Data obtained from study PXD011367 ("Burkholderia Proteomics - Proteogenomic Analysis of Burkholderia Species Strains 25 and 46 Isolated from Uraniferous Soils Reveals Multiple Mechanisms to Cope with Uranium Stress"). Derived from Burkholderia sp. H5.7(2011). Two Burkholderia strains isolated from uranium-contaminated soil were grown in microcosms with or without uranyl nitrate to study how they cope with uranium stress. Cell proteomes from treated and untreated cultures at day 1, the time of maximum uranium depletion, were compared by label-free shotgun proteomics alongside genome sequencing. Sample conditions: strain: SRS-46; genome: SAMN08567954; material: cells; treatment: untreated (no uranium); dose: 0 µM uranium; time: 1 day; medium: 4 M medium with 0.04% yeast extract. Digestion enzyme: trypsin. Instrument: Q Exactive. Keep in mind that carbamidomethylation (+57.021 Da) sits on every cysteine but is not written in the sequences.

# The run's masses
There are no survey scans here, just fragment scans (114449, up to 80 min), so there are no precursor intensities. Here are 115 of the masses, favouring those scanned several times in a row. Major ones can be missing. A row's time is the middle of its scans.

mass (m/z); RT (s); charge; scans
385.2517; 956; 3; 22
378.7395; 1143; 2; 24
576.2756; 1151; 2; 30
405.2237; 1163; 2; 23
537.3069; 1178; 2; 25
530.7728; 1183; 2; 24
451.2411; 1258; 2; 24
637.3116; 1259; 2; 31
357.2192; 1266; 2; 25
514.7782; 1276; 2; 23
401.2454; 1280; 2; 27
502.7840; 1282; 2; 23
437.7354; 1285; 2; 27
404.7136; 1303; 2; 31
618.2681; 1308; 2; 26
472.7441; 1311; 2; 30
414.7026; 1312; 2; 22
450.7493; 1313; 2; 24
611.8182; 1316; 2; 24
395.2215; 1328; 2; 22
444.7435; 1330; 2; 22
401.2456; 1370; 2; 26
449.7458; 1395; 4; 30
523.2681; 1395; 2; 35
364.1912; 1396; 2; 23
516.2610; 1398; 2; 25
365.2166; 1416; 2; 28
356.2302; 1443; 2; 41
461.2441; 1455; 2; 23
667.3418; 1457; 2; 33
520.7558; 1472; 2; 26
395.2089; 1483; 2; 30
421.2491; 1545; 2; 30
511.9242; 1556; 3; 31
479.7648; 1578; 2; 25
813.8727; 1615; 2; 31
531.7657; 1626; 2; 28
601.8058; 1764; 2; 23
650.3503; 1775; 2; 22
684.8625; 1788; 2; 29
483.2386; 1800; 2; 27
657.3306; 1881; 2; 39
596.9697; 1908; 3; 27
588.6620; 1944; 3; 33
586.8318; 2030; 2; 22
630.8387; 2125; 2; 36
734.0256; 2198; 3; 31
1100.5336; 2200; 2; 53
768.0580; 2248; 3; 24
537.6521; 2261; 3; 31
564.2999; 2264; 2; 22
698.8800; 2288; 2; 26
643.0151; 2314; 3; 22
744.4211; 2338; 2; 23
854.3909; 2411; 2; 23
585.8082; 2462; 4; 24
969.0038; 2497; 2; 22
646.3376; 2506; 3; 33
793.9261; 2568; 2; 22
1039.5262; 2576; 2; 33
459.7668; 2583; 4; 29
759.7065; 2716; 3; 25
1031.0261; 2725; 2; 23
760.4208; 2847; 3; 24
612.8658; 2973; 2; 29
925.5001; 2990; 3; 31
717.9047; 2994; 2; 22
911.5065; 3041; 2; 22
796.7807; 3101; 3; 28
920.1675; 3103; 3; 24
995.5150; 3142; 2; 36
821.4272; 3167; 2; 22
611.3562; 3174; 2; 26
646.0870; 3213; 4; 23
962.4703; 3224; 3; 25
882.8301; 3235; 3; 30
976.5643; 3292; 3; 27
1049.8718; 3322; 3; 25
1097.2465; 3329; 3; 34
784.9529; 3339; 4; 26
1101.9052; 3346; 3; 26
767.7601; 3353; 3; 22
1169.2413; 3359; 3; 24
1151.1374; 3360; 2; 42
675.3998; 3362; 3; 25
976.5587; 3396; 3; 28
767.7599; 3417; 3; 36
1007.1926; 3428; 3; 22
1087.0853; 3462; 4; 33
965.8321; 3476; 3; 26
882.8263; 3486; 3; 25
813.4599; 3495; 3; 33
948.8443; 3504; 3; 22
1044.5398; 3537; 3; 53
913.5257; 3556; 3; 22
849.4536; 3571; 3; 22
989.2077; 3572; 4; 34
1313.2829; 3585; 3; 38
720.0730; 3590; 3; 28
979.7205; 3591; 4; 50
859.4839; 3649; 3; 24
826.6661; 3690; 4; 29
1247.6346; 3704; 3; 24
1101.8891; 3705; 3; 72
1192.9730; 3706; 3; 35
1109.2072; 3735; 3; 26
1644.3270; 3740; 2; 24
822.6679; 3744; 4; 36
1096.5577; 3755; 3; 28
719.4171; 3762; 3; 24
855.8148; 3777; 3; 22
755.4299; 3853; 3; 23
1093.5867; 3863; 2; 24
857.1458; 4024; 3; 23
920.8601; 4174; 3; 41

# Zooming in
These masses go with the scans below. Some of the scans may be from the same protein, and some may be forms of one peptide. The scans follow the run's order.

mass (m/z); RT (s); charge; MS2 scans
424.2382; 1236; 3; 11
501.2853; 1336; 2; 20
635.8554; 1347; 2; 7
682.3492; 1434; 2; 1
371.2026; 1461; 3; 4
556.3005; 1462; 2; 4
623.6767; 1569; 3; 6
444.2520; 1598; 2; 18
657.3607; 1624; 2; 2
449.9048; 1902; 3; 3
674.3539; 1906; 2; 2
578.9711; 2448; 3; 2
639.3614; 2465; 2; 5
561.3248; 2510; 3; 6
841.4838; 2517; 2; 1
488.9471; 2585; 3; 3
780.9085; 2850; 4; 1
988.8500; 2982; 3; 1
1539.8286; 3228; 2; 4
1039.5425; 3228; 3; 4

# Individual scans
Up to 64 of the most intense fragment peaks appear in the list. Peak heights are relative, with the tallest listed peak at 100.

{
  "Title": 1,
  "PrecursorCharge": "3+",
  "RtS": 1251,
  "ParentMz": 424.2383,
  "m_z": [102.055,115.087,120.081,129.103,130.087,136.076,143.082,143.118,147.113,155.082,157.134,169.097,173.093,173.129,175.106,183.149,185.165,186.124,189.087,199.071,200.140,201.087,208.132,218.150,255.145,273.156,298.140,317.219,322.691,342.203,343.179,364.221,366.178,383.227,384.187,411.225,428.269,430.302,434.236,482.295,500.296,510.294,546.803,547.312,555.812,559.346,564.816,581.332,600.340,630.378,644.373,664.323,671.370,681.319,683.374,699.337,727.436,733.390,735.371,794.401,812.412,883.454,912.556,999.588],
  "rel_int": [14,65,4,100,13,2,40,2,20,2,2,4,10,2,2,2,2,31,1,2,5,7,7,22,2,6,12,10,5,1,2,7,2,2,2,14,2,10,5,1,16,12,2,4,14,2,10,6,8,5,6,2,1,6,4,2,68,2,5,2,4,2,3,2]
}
Interpreted peaks: y1-H2O 129.103, y7 727.436, a2 115.087, b2 143.082, int. GK 186.124, y2 218.150, y1 147.113, y10 2+ 500.296, int. PAEI 411.225, imm. E 102.055, y11-H2O 2+ 555.812, y1-NH3 130.087, int. PAEIV 510.294, int. PAE 298.140, y4 430.302, y3 317.219, y11 2+ 564.816, int. AE-CO 173.093, y12 2+ 600.340, y7 2+ 364.221, int. AE 201.087, int. PAEIVA 581.332, int. SGK 273.156, y6 630.378, y2-H2O 200.140, int. PA 169.097, y9 912.556, y8 2+ 428.269, y10 999.588, y5 559.346, int. SGK-H2O 255.145, int. EIV 342.203
Proposed peptides:
* AAESGKPAEIVAK: 99%
Source protein: Elongation factor Ts (tsf, A0A0J5WH63, Burkholderia cepacia)

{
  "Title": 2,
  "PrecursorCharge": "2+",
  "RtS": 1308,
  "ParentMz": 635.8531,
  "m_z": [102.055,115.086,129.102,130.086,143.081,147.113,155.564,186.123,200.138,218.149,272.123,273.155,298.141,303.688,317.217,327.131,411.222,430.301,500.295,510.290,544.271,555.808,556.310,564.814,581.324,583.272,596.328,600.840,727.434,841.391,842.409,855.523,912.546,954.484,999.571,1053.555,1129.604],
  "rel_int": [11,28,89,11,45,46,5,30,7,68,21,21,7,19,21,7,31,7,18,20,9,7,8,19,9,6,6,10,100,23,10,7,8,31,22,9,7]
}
Same neutral mass as scan 1, at another charge. The peaks in common include scan 1's y2, y3, y4, y7, y9, y10, y10 2+ and y11 2+.
Interpreted peaks: y7 727.434, y1-H2O 129.102, y2 218.149, y1 147.113, b2 143.081, int. PAEI 411.222, b10 954.484, int. GK 186.123, a2 115.086, y10 999.571, y3 317.217, b3 272.123, int. SGK 273.155, int. PAEIV 510.290, y11 2+ 564.814, y10 2+ 500.295, y1-NH3 130.086, imm. E 102.055, b11 1053.555, int. PAEIVA 581.324, b6 544.271, y11-H2O 2+ isotope 556.310, y9 912.546, y4 430.301, int. PAE 298.141, y11-H2O 2+ 555.808, y8 855.523, y2-H2O 200.138
Proposed peptides:
* AAESGKPAEIVAK: 99%
Source protein: Elongation factor Ts (tsf, A0A0J5WH63, Burkholderia cepacia)

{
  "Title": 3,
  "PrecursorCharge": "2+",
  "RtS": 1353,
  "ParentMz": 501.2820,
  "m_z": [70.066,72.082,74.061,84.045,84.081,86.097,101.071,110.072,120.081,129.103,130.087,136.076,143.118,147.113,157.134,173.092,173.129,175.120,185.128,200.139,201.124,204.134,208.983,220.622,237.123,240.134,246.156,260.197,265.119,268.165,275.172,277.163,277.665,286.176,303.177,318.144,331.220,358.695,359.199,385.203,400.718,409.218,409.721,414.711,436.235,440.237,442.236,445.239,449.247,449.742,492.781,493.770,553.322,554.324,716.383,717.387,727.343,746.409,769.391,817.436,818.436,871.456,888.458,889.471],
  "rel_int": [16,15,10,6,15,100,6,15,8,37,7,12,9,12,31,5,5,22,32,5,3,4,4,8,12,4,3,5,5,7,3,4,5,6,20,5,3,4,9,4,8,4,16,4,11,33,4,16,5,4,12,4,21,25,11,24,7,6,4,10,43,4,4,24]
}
Interpreted peaks: imm. L/I 86.097, y4 440.237, b2 185.128, a2 157.134, y1 175.120, y5 553.322, y3 303.177, imm. H 110.072, imm. Y 136.076, int. TY-CO 237.123, y6 716.383, y7 817.436, imm. T 74.061, y4 2+ 220.622, b3-H2O 268.165, b3 286.176, int. TY 265.119, int. AT 173.092, y6 2+ 358.695, y8 888.458, y7 2+ 409.218, y5 2+ 277.163, y2 246.156
Proposed peptides:
* IATYLHGAR: 99%
Source protein: Elongation factor Ts (tsf, A0A0J5WH63, Burkholderia cepacia)

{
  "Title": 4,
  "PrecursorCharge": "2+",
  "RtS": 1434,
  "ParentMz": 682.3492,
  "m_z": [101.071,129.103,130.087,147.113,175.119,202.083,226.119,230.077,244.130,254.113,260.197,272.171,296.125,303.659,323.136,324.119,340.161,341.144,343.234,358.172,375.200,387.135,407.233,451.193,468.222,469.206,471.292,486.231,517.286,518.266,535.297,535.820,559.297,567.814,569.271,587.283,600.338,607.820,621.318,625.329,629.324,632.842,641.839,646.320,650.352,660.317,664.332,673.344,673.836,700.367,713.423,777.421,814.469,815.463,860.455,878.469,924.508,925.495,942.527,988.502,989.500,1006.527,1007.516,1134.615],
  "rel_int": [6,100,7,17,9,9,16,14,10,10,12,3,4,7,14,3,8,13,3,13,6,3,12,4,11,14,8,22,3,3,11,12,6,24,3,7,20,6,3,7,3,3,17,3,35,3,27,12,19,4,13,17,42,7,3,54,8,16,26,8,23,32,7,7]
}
Interpreted peaks: y1-H2O 129.103, y7 878.469, y7-CH4SO 814.469, precursor-CH4SO 2+ 650.352, y8 1006.527, y5 664.332, y8-CH4SO 942.527, y9 2+ 567.814, y8-NH3 989.500, b4 486.231, y5-CH4SO 600.338, precursor-NH3 2+ 673.836, y1 147.113, y6 777.421, b4-NH3 469.206, b2 230.077, b3-NH3 341.144, b3 358.172, y6-CH4SO 713.423, precursor-H2O 2+ 673.344, y2 260.197, y3 407.233, y4 535.297, b4-H2O 468.222, int. DK 244.130, a2 202.083, y4-CH4SO 471.292, y8-H2O 988.502, b3-H2O 340.161, y9 1134.615, b5 587.283, y10 2+ 625.329, y1-NH3 130.087, y9-NH3 2+ 559.297, imm. Q 101.071, b6 700.367, y4-NH3 518.266, b5-H2O 569.271, y3-CH4SO 343.234, y5-H2O 646.320, y7-H2O 860.455
Proposed peptides:
* NDKQTIEQM(ox)LK: 99%
Source protein: Elongation factor Ts (tsf, A0A0J5WH63, Burkholderia cepacia)

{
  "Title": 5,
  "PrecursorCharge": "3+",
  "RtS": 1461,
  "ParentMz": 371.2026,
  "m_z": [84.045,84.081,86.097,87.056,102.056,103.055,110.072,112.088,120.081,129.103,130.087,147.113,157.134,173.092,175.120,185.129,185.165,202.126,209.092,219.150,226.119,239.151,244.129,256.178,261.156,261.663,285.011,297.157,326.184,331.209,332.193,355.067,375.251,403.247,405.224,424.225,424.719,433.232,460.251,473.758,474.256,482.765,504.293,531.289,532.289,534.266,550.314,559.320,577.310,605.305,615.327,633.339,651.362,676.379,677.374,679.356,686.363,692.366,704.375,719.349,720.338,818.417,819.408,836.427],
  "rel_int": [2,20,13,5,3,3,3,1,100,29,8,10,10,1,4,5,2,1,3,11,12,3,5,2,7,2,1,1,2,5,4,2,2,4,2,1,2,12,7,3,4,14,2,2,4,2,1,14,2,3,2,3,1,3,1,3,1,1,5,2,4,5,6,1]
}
Interpreted peaks: imm. F 120.081, y1-H2O 129.103, imm. K-NH3 84.081, y8 2+ 482.765, a2 219.150, y1 147.113, y1-NH3 130.087, y2 261.156, imm. N 87.056, y2-NH3 244.129, y8-NH3 2+ 474.256, int. VRFE 532.289, b3 403.247, y3 332.193, y8-H2O 2+ 473.758, imm. E 102.056, b5 679.356, imm. E-H2O 84.045, int. VR 256.178, a3 375.251, y7-NH3 2+ 424.719, int. RFET 534.266, a5 651.362, int. TA 173.092, b4 550.314, imm. R-NH3 112.088, y7-H2O 2+ 424.225, b3 2+ 202.126
Proposed peptides:
* FVRFETANK: 99%
Source protein: Elongation factor Ts (tsf, A0A0J5WH63, Burkholderia cepacia)

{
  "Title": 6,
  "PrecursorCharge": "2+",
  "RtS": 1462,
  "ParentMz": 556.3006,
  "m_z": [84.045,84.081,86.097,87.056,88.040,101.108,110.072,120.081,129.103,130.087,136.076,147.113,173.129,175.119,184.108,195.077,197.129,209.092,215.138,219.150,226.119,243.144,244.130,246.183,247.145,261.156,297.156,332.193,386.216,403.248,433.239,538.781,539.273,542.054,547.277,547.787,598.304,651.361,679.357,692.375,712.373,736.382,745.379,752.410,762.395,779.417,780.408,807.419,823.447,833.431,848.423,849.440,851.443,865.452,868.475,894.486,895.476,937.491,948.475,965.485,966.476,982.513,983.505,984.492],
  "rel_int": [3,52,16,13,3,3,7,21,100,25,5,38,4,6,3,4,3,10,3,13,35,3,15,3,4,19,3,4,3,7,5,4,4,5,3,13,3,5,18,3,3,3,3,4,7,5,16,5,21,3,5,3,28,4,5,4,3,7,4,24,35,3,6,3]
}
The same neutral mass as scan 5, in a different charge state and at about the same time. The peaks in common include that scan's b3, b5, y1, y2 and y3.
Interpreted peaks: y1-H2O 129.103, imm. K-NH3 84.081, y1 147.113, b7 851.443, y1-NH3 130.087, b8 965.485, a7 823.447, imm. F 120.081, y2 261.156, b5 679.357, b6 780.408, y2-NH3 244.130, precursor-NH3 2+ 547.787, a2 219.150, imm. N 87.056, b3 403.248, b6-H2O 762.395, a8 937.491, y4 433.239, a5 651.361, y7-NH3 848.423, y7 865.452, y3 332.193, a6 752.410, b2 247.145, imm. K 101.108, b3-NH3 386.216, imm. E-H2O 84.045, b7-H2O 833.431, y2-H2O 243.144
Proposed peptides:
* FVRFETANK: 99%
Source protein: Elongation factor Ts (tsf, A0A0J5WH63, Burkholderia cepacia)

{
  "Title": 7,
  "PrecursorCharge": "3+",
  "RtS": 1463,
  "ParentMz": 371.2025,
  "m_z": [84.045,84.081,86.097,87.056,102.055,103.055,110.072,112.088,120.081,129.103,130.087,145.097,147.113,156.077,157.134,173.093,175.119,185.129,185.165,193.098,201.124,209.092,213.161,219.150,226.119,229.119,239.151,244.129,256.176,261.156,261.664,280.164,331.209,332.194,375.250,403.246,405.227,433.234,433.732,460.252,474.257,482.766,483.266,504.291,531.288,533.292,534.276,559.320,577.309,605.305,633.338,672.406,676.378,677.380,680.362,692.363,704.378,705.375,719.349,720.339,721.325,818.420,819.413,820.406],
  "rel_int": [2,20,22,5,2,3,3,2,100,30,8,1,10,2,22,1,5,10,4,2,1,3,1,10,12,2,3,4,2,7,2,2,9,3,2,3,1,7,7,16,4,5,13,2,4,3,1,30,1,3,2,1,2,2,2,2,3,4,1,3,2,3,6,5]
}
The same precursor as scan 5 and at about the same time. Recurring here: scan 5's b3, y1, y2, y3 and y8 2+.
Interpreted peaks: imm. F 120.081, y1-H2O 129.103, imm. K-NH3 84.081, y1 147.113, a2 219.150, y1-NH3 130.087, y2 261.156, y8 2+ 482.766, imm. N 87.056, y2-NH3 244.129, b3 403.246, y3 332.194, b4-NH3 533.292, imm. E-H2O 84.045, imm. E 102.055, imm. R-NH3 112.088, a3 375.250
Proposed peptides:
* FVRFETANK: 99%
Source protein: Elongation factor Ts (tsf, A0A0J5WH63, Burkholderia cepacia)

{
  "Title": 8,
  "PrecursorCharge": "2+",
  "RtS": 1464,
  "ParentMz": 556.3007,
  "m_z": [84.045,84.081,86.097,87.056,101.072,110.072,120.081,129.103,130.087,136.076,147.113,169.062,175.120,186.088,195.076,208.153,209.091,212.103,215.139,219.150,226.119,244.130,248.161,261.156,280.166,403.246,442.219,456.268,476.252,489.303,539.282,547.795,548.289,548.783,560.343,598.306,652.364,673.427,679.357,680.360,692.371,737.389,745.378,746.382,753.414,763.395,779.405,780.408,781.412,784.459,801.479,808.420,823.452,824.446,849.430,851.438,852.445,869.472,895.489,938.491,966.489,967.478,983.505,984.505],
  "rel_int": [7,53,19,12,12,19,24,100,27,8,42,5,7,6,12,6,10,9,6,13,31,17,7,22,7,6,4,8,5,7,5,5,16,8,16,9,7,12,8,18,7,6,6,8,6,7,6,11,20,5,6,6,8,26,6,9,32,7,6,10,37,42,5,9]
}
Same precursor as scan 6 and at about the same time. Recurring here: scan 6's b3, b5, b6, b7, y1 and y2.
Interpreted peaks: y1-H2O 129.103, imm. K-NH3 84.081, y1 147.113, y1-NH3 130.087, imm. F 120.081, y2 261.156, y2-NH3 244.130, a2 219.150, imm. N 87.056, b6 780.408, b7 851.438, a7 823.452, b5 679.357, imm. E-H2O 84.045, b3 403.246
Proposed peptides:
* FVRFETANK: 99%
Source protein: Elongation factor Ts (tsf, A0A0J5WH63, Burkholderia cepacia)

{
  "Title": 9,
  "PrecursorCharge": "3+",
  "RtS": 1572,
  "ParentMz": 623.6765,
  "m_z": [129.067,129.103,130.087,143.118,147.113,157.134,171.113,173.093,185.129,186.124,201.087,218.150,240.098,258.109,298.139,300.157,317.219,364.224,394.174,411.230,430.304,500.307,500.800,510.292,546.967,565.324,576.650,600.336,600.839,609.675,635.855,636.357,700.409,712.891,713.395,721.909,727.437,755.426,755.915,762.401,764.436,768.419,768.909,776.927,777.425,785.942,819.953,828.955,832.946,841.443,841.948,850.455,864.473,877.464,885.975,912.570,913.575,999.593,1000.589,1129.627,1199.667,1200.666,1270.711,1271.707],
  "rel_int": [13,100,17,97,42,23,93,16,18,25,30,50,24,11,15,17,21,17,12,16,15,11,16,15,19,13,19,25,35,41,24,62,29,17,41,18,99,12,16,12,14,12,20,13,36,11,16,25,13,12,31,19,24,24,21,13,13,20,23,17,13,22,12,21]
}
Compared with scan 1, the neutral mass is about 598.31 Da heavier. Recurring here: scan 1's y1, y2, y3, y4, y7, y7 2+, y10 and y12 2+.
Interpreted peaks: y1-H2O 129.103, y7 727.437, a2 143.118, b2 171.113, y2 218.150, y1 147.113, y12 2+ isotope 600.839, y12 2+ 600.336, y13 2+ 635.855, y10 isotope 1000.589, y3 317.219, y10 999.593, y14-NH3 2+ 712.891, b3 300.157, y7 2+ 364.224, y1-NH3 130.087, y4 430.304, int. PAEIV 510.292, int. PAE 298.139, y15-NH3 2+ 776.927, y12 1199.667, y16-NH3 2+ 841.443, y13 1270.711
Proposed peptides:
* VAEQK(carb)AAESGKPAEIVAK: 90%
Source protein: Elongation factor Ts (tsf, A0A0J5WH63, Burkholderia cepacia)

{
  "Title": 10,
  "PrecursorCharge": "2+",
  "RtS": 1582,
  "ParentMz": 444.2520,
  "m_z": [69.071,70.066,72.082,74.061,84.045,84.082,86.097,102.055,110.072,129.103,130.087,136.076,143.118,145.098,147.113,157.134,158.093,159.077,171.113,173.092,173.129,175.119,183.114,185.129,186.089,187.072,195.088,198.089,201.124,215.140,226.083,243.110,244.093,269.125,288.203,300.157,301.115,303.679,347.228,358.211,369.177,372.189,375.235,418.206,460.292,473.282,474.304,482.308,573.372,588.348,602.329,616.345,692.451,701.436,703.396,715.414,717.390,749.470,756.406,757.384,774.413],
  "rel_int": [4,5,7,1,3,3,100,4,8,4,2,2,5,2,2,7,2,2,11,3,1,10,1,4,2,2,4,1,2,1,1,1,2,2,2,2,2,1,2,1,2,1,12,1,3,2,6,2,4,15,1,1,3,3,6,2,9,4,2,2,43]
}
Interpreted peaks: imm. L/I 86.097, y7 774.413, y5 588.348, y3 375.235, b2 171.113, y1 175.119, y6 717.390, imm. V 72.082, y4 474.304, a2 143.118, imm. E 102.055, imm. E-H2O 84.045, int. GE 187.072, int. GEN 301.115, y7-H2O 756.406, int. EN 244.093, y7-NH3 757.384, y2 288.203, y1-NH3 158.093, int. SI 201.124, int. GE-CO 159.077, b3 300.157, y3-NH3 358.211, int. SI-CO 173.129, int. SI-H2O 183.114, int. EN-H2O 226.083
Proposed peptides:
* IGENVSIR: 99%
Source protein: Elongation factor Ts (tsf, A0A0J5WH63, Burkholderia cepacia)

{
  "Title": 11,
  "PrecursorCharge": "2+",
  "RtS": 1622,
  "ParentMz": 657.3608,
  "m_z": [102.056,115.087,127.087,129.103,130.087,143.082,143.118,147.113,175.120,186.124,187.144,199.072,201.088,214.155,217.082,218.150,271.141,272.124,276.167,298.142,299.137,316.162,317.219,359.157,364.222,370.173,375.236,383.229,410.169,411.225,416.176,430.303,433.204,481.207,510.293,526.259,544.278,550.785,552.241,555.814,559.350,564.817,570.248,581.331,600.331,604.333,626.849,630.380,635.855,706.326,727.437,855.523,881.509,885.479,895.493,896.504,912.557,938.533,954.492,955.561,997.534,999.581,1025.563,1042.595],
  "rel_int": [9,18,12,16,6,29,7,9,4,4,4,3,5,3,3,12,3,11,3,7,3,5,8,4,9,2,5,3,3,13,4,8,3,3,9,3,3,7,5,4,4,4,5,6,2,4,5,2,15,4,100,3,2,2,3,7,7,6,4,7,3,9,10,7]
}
Relative to scan 1, the neutral mass is about 43.01 Da heavier. The peaks in common include scan 1's y1, y2, y3, y4, y5, y6, y7 and y7 2+. Moved by the same mass: that scan's y9 to 955.561, y10 to 1042.595.
Interpreted peaks: y7 727.437, b2 143.082, a2 115.087, y1-H2O 129.103, int. PAEI 411.225, y2 218.150, b3 272.124, y10-NH3 1025.563, int. PAEIV 510.293, y1 147.113, imm. E 102.056, y7 2+ 364.222, y3 317.219, y4 430.303, int. PAE 298.142, y10 1042.595, y9 955.561, int. PAEIVA 581.331, y9-NH3 938.533, y1-NH3 130.087, int. SGK(carb) 316.162, b6-NH3 570.248, int. AE 201.088, b4 359.157, y5 559.350, b5 416.176, int. ES 217.082, int. ES-H2O 199.072, y6 630.380, y8-NH3 881.509
Proposed peptides:
* AAESGK(carb)PAEIVAK: 90%
Source protein: Elongation factor Ts (tsf, A0A0J5WH63, Burkholderia cepacia)

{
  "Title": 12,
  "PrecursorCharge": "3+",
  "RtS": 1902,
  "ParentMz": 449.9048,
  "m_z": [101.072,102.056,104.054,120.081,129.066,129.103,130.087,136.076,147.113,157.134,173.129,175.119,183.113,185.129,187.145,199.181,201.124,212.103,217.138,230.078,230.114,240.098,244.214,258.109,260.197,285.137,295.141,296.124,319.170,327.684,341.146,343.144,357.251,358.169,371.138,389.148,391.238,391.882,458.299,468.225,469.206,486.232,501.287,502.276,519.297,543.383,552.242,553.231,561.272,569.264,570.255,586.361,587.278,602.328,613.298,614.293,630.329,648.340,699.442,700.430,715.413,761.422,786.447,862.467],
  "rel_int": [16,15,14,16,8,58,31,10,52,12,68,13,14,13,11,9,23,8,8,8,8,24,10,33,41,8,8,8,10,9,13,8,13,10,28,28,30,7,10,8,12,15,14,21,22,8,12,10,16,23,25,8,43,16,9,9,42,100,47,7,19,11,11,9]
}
Compared with scan 4, this peptide measures about 15.99 Da lighter. Recurring here: scan 4's b2, b3, b4, b5, y1 and y2. Shifted by that mass: scan 4's y3 to 391.238, y4 to 519.297, y5 to 648.340, y6 to 761.422, y7 to 862.467.
Interpreted peaks: y5 648.340, y1-H2O 129.103, y1 147.113, b5 587.278, y5-H2O 630.329, y2 260.197, int. EQ 258.109, y1-NH3 130.087, y3 391.238, int. EQM-H2O 371.138, int. EQM 389.148, b5-NH3 570.255, int. EQ-H2O 240.098, b5-H2O 569.264, y4 519.297, imm. Q 101.072, imm. E 102.056, b4 486.232, y4-H2O 501.287, imm. M 104.054, b3-NH3 341.146, b4-NH3 469.206, y6 761.422, b3 358.169, y7 862.467, b4-H2O 468.225, b5-H2O 2+ 285.137, int. QT-H2O 212.103, int. QT 230.114, b2 230.078
Proposed peptides:
* NDKQTIEQMLK: 99%
Source protein: Elongation factor Ts (tsf, A0A0J5WH63, Burkholderia cepacia)

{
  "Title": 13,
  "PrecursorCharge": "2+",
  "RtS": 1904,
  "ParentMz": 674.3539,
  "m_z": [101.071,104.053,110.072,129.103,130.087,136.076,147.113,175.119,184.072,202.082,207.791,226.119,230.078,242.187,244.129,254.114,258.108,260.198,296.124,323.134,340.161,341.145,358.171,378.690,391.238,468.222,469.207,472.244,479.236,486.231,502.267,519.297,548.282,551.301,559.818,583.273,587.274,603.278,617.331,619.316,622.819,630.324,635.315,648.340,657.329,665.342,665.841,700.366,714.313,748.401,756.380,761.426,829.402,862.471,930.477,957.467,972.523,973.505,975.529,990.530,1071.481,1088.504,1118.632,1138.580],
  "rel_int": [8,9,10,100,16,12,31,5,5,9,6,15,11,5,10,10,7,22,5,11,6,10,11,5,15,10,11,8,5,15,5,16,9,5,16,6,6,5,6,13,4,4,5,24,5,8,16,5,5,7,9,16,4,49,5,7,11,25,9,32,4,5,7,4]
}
Same neutral mass as scan 12, at another charge and at about the same time. Recurring here: scan 12's b5, y1, y2, y3, y4, y5, y6 and y7.
Interpreted peaks: y1-H2O 129.103, y7 862.471, y8 990.530, y1 147.113, y8-NH3 973.505, y5 648.340, y2 260.198, precursor-NH3 2+ 665.841, y9 2+ 559.818, y6 761.426, y1-NH3 130.087, y4 519.297, b4 486.231, y3 391.238, b2 230.078, y8-H2O 972.523, b3 358.171, b4-NH3 469.207, b4-H2O 468.222, b3-NH3 341.145, int. DK 244.129, imm. M 104.053, a2 202.082, imm. Q 101.071, int. QTIE 472.244, precursor-H2O 2+ 665.342, y9 1118.632, b8 957.467, int. EQ 258.108, b3-H2O 340.161, y10 2+ 617.331, b5 587.274, y2-H2O 242.187, b6 700.366, y4-NH3 502.267, b8 2+ 479.236, y9-NH3 2+ 551.301, b9 1088.504, b7 829.402, b9-NH3 1071.481, y5-H2O 630.324
Proposed peptides:
* NDKQTIEQMLK: 99%
Source protein: Elongation factor Ts (tsf, A0A0J5WH63, Burkholderia cepacia)
Probably mixed in: RTDVYLIGGYQHASGTQR, charge 3, m/z 674.68; its peaks: y1 175.119, y5 548.282, y6 619.316, b5 635.315, b6 748.401, y7 756.380, b9 975.529

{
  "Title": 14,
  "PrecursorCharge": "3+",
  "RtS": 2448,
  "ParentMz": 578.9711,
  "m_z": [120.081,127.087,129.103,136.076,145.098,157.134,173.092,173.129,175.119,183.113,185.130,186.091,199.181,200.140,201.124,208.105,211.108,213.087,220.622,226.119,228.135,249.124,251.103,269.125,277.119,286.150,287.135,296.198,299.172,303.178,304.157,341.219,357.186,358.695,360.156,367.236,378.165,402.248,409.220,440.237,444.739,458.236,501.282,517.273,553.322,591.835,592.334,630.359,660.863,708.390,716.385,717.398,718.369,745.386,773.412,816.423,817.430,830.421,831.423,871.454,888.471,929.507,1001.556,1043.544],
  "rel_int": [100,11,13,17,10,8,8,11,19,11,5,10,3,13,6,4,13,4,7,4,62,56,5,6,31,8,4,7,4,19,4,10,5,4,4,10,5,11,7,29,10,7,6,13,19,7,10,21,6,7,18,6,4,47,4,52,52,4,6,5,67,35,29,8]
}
Compared with scan 3, the neutral mass is about 733.34 Da heavier. Recurring here: that scan's y4, y4 2+, y5, y6, y6 2+, y7, y7 2+ and y8.
Interpreted peaks: imm. F 120.081, y8 888.471, a2 249.124, y7 817.430, b2 277.119, y9 1001.556, y4 440.237, y5 553.322, y1 175.119, y3 303.178, y6 716.385, imm. Y 136.076, y8 2+ 444.739, int. TA-CO 145.098, int. IA-CO 157.134, int. TA 173.092, y3-NH3 286.150, y4 2+ 220.622, int. TANK(carb) 458.236, y7 2+ 409.220, int. TAN-H2O 269.125, y9 2+ 501.282, int. IA 185.130, b3 378.165, int. ANK(carb) 357.186, b3-H2O 360.156, int. TAN 287.135, y6 2+ 358.695
Proposed peptides:
* FETANK(carb)IATYLHGAR: 90%
Source protein: Elongation factor Ts (tsf, A0A0J5WH63, Burkholderia cepacia)

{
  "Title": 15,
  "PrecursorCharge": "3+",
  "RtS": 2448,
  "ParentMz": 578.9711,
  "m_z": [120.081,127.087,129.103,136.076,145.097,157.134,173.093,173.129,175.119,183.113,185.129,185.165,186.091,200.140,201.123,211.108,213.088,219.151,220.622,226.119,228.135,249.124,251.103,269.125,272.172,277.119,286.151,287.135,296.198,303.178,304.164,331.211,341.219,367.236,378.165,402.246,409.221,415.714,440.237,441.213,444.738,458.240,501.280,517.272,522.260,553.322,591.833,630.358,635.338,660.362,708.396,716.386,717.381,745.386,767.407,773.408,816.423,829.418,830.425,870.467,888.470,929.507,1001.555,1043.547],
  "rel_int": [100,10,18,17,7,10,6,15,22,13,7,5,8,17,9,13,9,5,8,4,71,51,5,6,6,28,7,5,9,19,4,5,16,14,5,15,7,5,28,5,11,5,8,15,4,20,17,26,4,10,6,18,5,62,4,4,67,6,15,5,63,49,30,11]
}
Same precursor as scan 14 and at about the same time. Recurring here: scan 14's y4 2+, y5, y6, y7 2+, y8, y8 2+, y9 and y9 2+.
Interpreted peaks: imm. F 120.081, y8 888.470, a2 249.124, y9 1001.555, b2 277.119, y4 440.237, y1 175.119, y5 553.322, y3 303.178, y6 716.386, imm. Y 136.076, y8 2+ 444.738, int. IA-CO 157.134, y9 2+ 501.280, y4 2+ 220.622, int. TA-CO 145.097, int. IA 185.129, y3-NH3 286.151, y7 2+ 409.221, int. TA 173.093, b7-H2O 829.418, int. TAN-H2O 269.125, int. TAN 287.135, b3 378.165, y8-H2O 870.467, y11-NH3 2+ 635.338
Proposed peptides:
* FETANK(carb)IATYLHGAR: 85%
Source protein: Elongation factor Ts (tsf, A0A0J5WH63, Burkholderia cepacia)

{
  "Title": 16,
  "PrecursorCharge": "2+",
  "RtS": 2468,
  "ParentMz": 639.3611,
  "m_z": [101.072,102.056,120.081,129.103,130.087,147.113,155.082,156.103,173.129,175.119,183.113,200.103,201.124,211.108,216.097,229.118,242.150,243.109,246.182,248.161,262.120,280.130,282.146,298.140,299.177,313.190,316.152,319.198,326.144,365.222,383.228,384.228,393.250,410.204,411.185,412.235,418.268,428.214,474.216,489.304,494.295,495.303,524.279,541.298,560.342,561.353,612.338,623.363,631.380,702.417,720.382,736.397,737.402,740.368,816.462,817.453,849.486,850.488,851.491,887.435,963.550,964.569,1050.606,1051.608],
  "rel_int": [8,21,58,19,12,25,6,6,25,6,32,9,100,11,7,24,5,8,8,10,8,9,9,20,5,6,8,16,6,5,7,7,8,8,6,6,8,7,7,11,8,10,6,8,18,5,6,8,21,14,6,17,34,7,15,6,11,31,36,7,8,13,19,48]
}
Interpreted peaks: a2 201.124, imm. F 120.081, y1 147.113, b2 229.118, a1 102.056, b3-H2O 298.140, y1-H2O 129.103, y6 736.397, y1-NH3 130.087, y7 849.486, b2-H2O 211.108, y4 494.295, imm. Q 101.072, y3 393.250, b3 316.152, y2 246.182
Proposed peptides:
* EVSLLNQTFVK: 99%
Source protein: Elongation factor Ts (tsf, A0A0J5WH63, Burkholderia cepacia)
Probably mixed in: QAVEIAETNFNAAAAVATK, charge 3, m/z 640.34; its peaks: b2 200.103, y2 248.161, y3 319.198, y4 418.268, b4 428.214, y5 489.304, b5 541.298, y6 560.342, b6 612.338, y7 631.380, y8 702.417, y9 816.462

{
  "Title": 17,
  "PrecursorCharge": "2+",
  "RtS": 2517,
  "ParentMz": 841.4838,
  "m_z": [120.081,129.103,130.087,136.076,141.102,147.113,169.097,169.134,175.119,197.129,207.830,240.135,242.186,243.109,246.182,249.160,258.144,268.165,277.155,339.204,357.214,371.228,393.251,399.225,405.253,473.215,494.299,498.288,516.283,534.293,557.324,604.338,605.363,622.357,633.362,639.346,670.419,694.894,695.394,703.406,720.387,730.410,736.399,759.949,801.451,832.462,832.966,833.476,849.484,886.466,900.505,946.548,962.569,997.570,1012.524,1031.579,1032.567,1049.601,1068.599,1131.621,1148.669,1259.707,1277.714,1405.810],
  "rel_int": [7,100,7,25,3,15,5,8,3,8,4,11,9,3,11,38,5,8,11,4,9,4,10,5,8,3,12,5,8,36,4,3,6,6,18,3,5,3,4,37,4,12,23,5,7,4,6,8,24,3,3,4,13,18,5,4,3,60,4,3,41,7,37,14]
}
Compared with scan 16, the neutral mass is about 404.25 Da heavier. Shared peaks include scan 16's y1, y2, y3, y4, y6 and y7. Moved by the same mass: that scan's b2 to 633.362 (b5 here), b3 to 720.387 (b6 here).
Interpreted peaks: y1-H2O 129.103, y9 1049.601, y10 1148.669, a2 249.160, y11 1277.714, y12 2+ 703.406, b4 534.293, imm. Y 136.076, y7 849.484, y6 736.399, b5 633.362, y1 147.113, y12 1405.810, y8 962.569, y4 494.299, b2 277.155, int. KE-H2O 240.135, y2 246.182, y3 393.251, int. LK 242.186, int. KEV 357.214, b4-H2O 516.283, b7 833.476, b3 405.253, y11-H2O 1259.707, y1-NH3 130.087, imm. F 120.081, a5 605.363, y5 622.357, precursor-NH3 2+ 832.966, int. KE 258.144, y13 2+ 759.949, b6 720.387, y12-NH3 2+ isotope 695.394, int. KEV-H2O 339.204, int. LKE 371.228, y12-NH3 2+ 694.894, int. NQ 243.109, y9-NH3 1032.567
Proposed peptides:
* YLKEVSLLNQTFVK: 99%
Source protein: Elongation factor Ts (tsf, A0A0J5WH63, Burkholderia cepacia)

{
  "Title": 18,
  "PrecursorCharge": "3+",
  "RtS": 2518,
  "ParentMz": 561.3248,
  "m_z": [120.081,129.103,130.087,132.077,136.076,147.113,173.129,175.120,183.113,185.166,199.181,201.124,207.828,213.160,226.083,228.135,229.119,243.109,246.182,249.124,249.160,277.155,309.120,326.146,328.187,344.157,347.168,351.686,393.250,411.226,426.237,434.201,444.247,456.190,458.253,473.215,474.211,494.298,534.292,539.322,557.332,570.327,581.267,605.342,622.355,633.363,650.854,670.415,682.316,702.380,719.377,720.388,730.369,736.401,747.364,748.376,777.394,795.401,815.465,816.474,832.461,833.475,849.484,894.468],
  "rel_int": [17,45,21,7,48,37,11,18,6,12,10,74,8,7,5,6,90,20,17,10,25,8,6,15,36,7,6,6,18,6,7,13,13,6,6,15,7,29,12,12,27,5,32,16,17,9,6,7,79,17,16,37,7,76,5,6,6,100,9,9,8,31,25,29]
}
Same neutral mass as scan 17, in a different charge state and at about the same time. Recurring here: that scan's b7, y1, y2, y3, y4, y5, y6 and y7.
Interpreted peaks: y6 736.401, imm. Y 136.076, y1-H2O 129.103, b6 720.388, y1 147.113, b7 833.475, y4 494.298, a2 249.160, y7 849.484, y1-NH3 130.087, y3 393.250, imm. F 120.081, y2 246.182, b6-H2O 702.380, y5 622.355, y6-NH3 719.377, int. NQT-H2O 326.146, int. KEVS 444.247, b4 534.292, b7-H2O isotope 816.474, b7-H2O 815.465, b5 633.363, b2 277.155, y7-NH3 832.461, int. NQT 344.157
Proposed peptides:
* YLKEVSLLNQTFVK: 99%
Source protein: Elongation factor Ts (tsf, A0A0J5WH63, Burkholderia cepacia)

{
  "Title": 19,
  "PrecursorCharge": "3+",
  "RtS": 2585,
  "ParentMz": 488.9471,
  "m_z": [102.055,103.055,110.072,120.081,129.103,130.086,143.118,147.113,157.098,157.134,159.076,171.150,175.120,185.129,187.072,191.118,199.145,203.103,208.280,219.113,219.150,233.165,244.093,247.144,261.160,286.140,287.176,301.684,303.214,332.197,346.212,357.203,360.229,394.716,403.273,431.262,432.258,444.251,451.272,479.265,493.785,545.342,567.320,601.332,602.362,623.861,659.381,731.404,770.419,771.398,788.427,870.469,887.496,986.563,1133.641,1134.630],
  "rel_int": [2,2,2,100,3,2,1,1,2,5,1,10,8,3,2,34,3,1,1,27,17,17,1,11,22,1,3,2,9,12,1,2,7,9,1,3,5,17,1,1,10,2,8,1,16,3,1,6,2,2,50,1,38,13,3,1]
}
Interpreted peaks: imm. F 120.081, y7 788.427, y8 887.496, a2 191.118, b2 219.113, int. LF 261.160, int. FV-CO 219.150, int. LF-CO 233.165, y8 2+ 444.251, y5 602.362, y9 986.563, b3 332.197, int. FV 247.144, int. VV-CO 171.150, y9 2+ 493.785, y2 303.214, y7 2+ 394.716, y10 2+ 567.320, y1 175.120, int. LFV 360.229, y6 731.404, y3 432.258, int. AL-CO 157.134, int. VG-CO 129.103, y11 2+ 623.861, int. VV 199.145, int. AL 185.129, int. ALFV 431.262, y10 1133.641, y5 2+ 301.684, y7-NH3 771.398, y4 545.342, int. VG 157.098, y6-H2O 2+ 357.203, imm. E 102.055, int. GE 187.072, y7-H2O 770.419, y12 2+ 659.381, b4 479.265, y8-NH3 870.469, int. VGE 286.140, int. GE-CO 159.076, a4 451.272, int. FVV 346.212, int. GEG 244.093
Proposed peptides:
* FALFVVGEGIEKR: 99%
Source protein: Elongation factor Ts (tsf, A0A0J5WH63, Burkholderia cepacia)

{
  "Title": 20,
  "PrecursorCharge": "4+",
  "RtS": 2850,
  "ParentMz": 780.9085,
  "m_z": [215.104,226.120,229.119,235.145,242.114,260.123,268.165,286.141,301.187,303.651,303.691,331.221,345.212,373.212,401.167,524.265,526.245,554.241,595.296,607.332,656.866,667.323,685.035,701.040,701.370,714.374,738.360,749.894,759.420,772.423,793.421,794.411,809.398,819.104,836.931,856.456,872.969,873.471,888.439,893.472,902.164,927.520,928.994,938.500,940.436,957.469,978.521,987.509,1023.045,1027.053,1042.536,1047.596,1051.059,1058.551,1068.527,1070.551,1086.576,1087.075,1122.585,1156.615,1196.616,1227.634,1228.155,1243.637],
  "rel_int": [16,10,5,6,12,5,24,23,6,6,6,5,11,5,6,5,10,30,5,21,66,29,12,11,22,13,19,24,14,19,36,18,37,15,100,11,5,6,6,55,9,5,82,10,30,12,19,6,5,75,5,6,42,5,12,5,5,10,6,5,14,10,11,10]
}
Interpreted peaks: y15 2+ 836.931, y17 2+ 928.994, y19 2+ 1027.053, y11 2+ 656.866, y16 2+ 893.472, b8 809.398, y14 2+ 793.421, b5 554.241, b9 940.436, b6 667.323, int. PVA 268.165, y13 2+ 749.894, b3 286.141, y10 2+ 607.332, b7 738.360, y18 2+ 978.521, b2 215.104, y10-NH3 1196.616, y12 2+ 714.374, b10 1068.527, y19 3+ 685.035, y24 3+ 856.456, y23 2+ 1227.634, a5 526.245, y25 3+ 902.164, y2 331.221, y21 2+ 1156.615
Proposed peptides:
* DVAMHIAAMKPVALSSADVPAELIETERR: 99%
Source protein: Elongation factor Ts (tsf, A0A0J5WH63, Burkholderia cepacia)

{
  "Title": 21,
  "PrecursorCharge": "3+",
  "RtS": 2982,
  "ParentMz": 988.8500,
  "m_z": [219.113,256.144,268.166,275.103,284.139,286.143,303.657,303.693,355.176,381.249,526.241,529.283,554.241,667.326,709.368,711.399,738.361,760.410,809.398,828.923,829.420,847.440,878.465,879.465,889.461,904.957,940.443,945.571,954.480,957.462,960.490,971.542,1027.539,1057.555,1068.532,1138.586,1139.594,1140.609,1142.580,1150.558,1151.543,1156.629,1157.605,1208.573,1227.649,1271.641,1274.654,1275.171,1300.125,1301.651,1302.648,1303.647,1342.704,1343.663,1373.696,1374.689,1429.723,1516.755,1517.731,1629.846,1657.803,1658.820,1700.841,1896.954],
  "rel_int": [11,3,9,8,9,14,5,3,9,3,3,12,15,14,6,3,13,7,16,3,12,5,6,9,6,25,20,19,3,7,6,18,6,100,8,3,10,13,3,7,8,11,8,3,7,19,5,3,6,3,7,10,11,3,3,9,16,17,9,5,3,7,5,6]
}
Relative to scan 20, this peptide measures about 156.08 Da lighter. The peaks in common include that scan's b3, b5, b6, b7, b8, b9 and b10. Shifted by that mass, divided by the ion's charge: scan 20's y10 2+ to 529.283 (y9 2+ here).
Interpreted peaks: y9 1057.555, b18 2+ 904.957, b9 940.443, y11 1271.641, y14 1516.755, y13 1429.723, b8 809.398, b5 554.241, b6 667.326, b3 286.143, b7 738.361, y22-H2O 2+ 1140.609, y9 2+ 529.283, y10 1156.629, y12 1342.704, y10-NH3 1139.594, int. PVA 268.166, b10 1068.532, y6 760.410, y8 960.490, y18 1896.954, y7 889.461, b17 2+ 847.440, y16 1700.841, y24 2+ 1274.654, y15 1629.846, a5 526.241, b19 2+ 954.480, int. PVAL 381.249
Proposed peptides:
* DVAMHIAAMKPVALSSADVPAELIETER: 99%
Source protein: Elongation factor Ts (tsf, A0A0J5WH63, Burkholderia cepacia)

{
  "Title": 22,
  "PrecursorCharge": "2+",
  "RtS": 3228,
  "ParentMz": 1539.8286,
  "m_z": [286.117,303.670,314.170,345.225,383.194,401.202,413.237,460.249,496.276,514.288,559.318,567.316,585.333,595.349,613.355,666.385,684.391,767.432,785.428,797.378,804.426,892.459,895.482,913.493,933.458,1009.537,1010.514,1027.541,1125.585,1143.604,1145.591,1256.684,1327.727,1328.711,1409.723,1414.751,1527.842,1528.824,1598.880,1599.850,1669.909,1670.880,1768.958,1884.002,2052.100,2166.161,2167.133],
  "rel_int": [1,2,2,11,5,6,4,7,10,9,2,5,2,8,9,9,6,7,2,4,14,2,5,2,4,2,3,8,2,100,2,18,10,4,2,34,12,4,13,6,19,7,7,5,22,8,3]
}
Interpreted peaks: y11 1143.604, y14 1414.751, y21 2052.100, y17 1669.909, y12 1256.684, y8 804.426, y16 1598.880, y15 1527.842, y3 345.225, b5-H2O 496.276, y13 1327.727, b5 514.288, b7-H2O 666.385, b6 613.355, y22 2166.161, b10 1027.541, b6-H2O 595.349, b8-H2O 767.432, y4 460.249, y18 1768.958, b4 401.202, b7 684.391, y19 1884.002, b9-H2O 895.482, b4-H2O 383.194, y9 933.458, int. VAEL 413.237, b10-NH3 1010.514, b10-H2O 1009.537, b9 913.493, b8 785.428, y5 559.318, int. AEL 314.170, b14 1409.723, y11-H2O 1125.585
Proposed peptides:
* TVAELVATQNPADVAALSALPLEGSTVDAVR: 65%
* TVAELVATQNPADVAALSALPLDGTTVDAVR: 35%
Different peptides fit this precursor.
Source protein: Elongation factor Ts (tsf, A0A0J5WH63, Burkholderia cepacia), if the peptide is right

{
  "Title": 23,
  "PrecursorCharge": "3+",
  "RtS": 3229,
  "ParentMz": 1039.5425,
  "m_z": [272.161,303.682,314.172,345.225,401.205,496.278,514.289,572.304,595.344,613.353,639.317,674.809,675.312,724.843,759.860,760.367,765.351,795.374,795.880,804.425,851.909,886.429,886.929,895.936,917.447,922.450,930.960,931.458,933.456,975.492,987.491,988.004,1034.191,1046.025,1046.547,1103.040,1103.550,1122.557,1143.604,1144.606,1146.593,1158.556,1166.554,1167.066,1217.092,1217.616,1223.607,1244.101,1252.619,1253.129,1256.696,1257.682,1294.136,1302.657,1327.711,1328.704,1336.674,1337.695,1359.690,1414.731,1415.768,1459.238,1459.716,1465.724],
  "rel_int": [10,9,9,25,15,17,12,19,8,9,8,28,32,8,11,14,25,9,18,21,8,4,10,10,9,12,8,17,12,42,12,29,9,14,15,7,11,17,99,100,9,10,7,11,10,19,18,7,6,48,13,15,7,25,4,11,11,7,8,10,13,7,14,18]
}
Interpreted peaks: y11 isotope 1144.606, y11 1143.604, y20-H2O 2+ 988.004, y3 345.225, y8 804.425, y11 2+ 572.304, b5-H2O 496.278, y10 1046.547, b4 401.205, y12 1256.696, b5 514.289, y9 933.456, b3 272.161, y14 1414.731, y24 2+ 1217.092, int. AEL 314.172, b6 613.353, b6-H2O 595.344, y23 2+ 1166.554, y25-NH3 2+ 1244.101, y25 2+ 1252.619, y13 1327.711
Proposed peptides:
* TVAELVATQNPADVAALSALPLEGSTVDAVR, carrying a calcium ion in place of two protons (+37.947 Da) at an undetermined site: 40%
Source protein: Elongation factor Ts (tsf, A0A0J5WH63, Burkholderia cepacia), if the peptide is right

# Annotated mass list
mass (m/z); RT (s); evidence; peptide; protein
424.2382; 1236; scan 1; AAESGKPAEIVAK; tsf
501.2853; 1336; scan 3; IATYLHGAR; tsf
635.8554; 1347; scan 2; AAESGKPAEIVAK; tsf
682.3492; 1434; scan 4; NDKQTIEQM(ox)LK; tsf
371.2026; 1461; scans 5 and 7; FVRFETANK; tsf
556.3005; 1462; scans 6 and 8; FVRFETANK; tsf
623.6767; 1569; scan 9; VAEQK(carb)AAESGKPAEIVAK; tsf
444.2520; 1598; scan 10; IGENVSIR; tsf
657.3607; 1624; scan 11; AAESGK(carb)PAEIVAK; tsf
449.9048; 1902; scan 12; NDKQTIEQMLK; tsf
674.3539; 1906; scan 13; NDKQTIEQMLK; tsf
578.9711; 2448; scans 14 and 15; FETANK(carb)IATYLHGAR; tsf
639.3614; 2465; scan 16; EVSLLNQTFVK; tsf
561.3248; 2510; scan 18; YLKEVSLLNQTFVK; tsf
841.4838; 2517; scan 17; YLKEVSLLNQTFVK; tsf
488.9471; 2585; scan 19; FALFVVGEGIEKR; tsf
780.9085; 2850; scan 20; DVAMHIAAMKPVALSSADVPAELIETERR; tsf
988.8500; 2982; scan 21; DVAMHIAAMKPVALSSADVPAELIETER; tsf
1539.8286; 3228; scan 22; TVAELVATQNPADVAALSALPLEGSTVDAVR (uncertain); tsf, if the peptide is right
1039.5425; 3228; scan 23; TVAELVATQNPADVAALSALPLEGSTVDAVR + a calcium ion in place of two protons (+37.947 Da) (site open) (only a guess); tsf, if the peptide is right

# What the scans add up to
- Scans 1, 2, 3, 4, 5, 6, 7, 8, 9, 10, 11, 12, 13, 14, 15, 16, 17, 18, 19, 20 and 21: 12 peptides of Elongation factor Ts (tsf, A0A0J5WH63, Burkholderia cepacia). These scans cover residues 132-139, 141-158, 175-221, 230-254 and 263-275 of its 293 residues. Scans 22 and 23 may belong here too.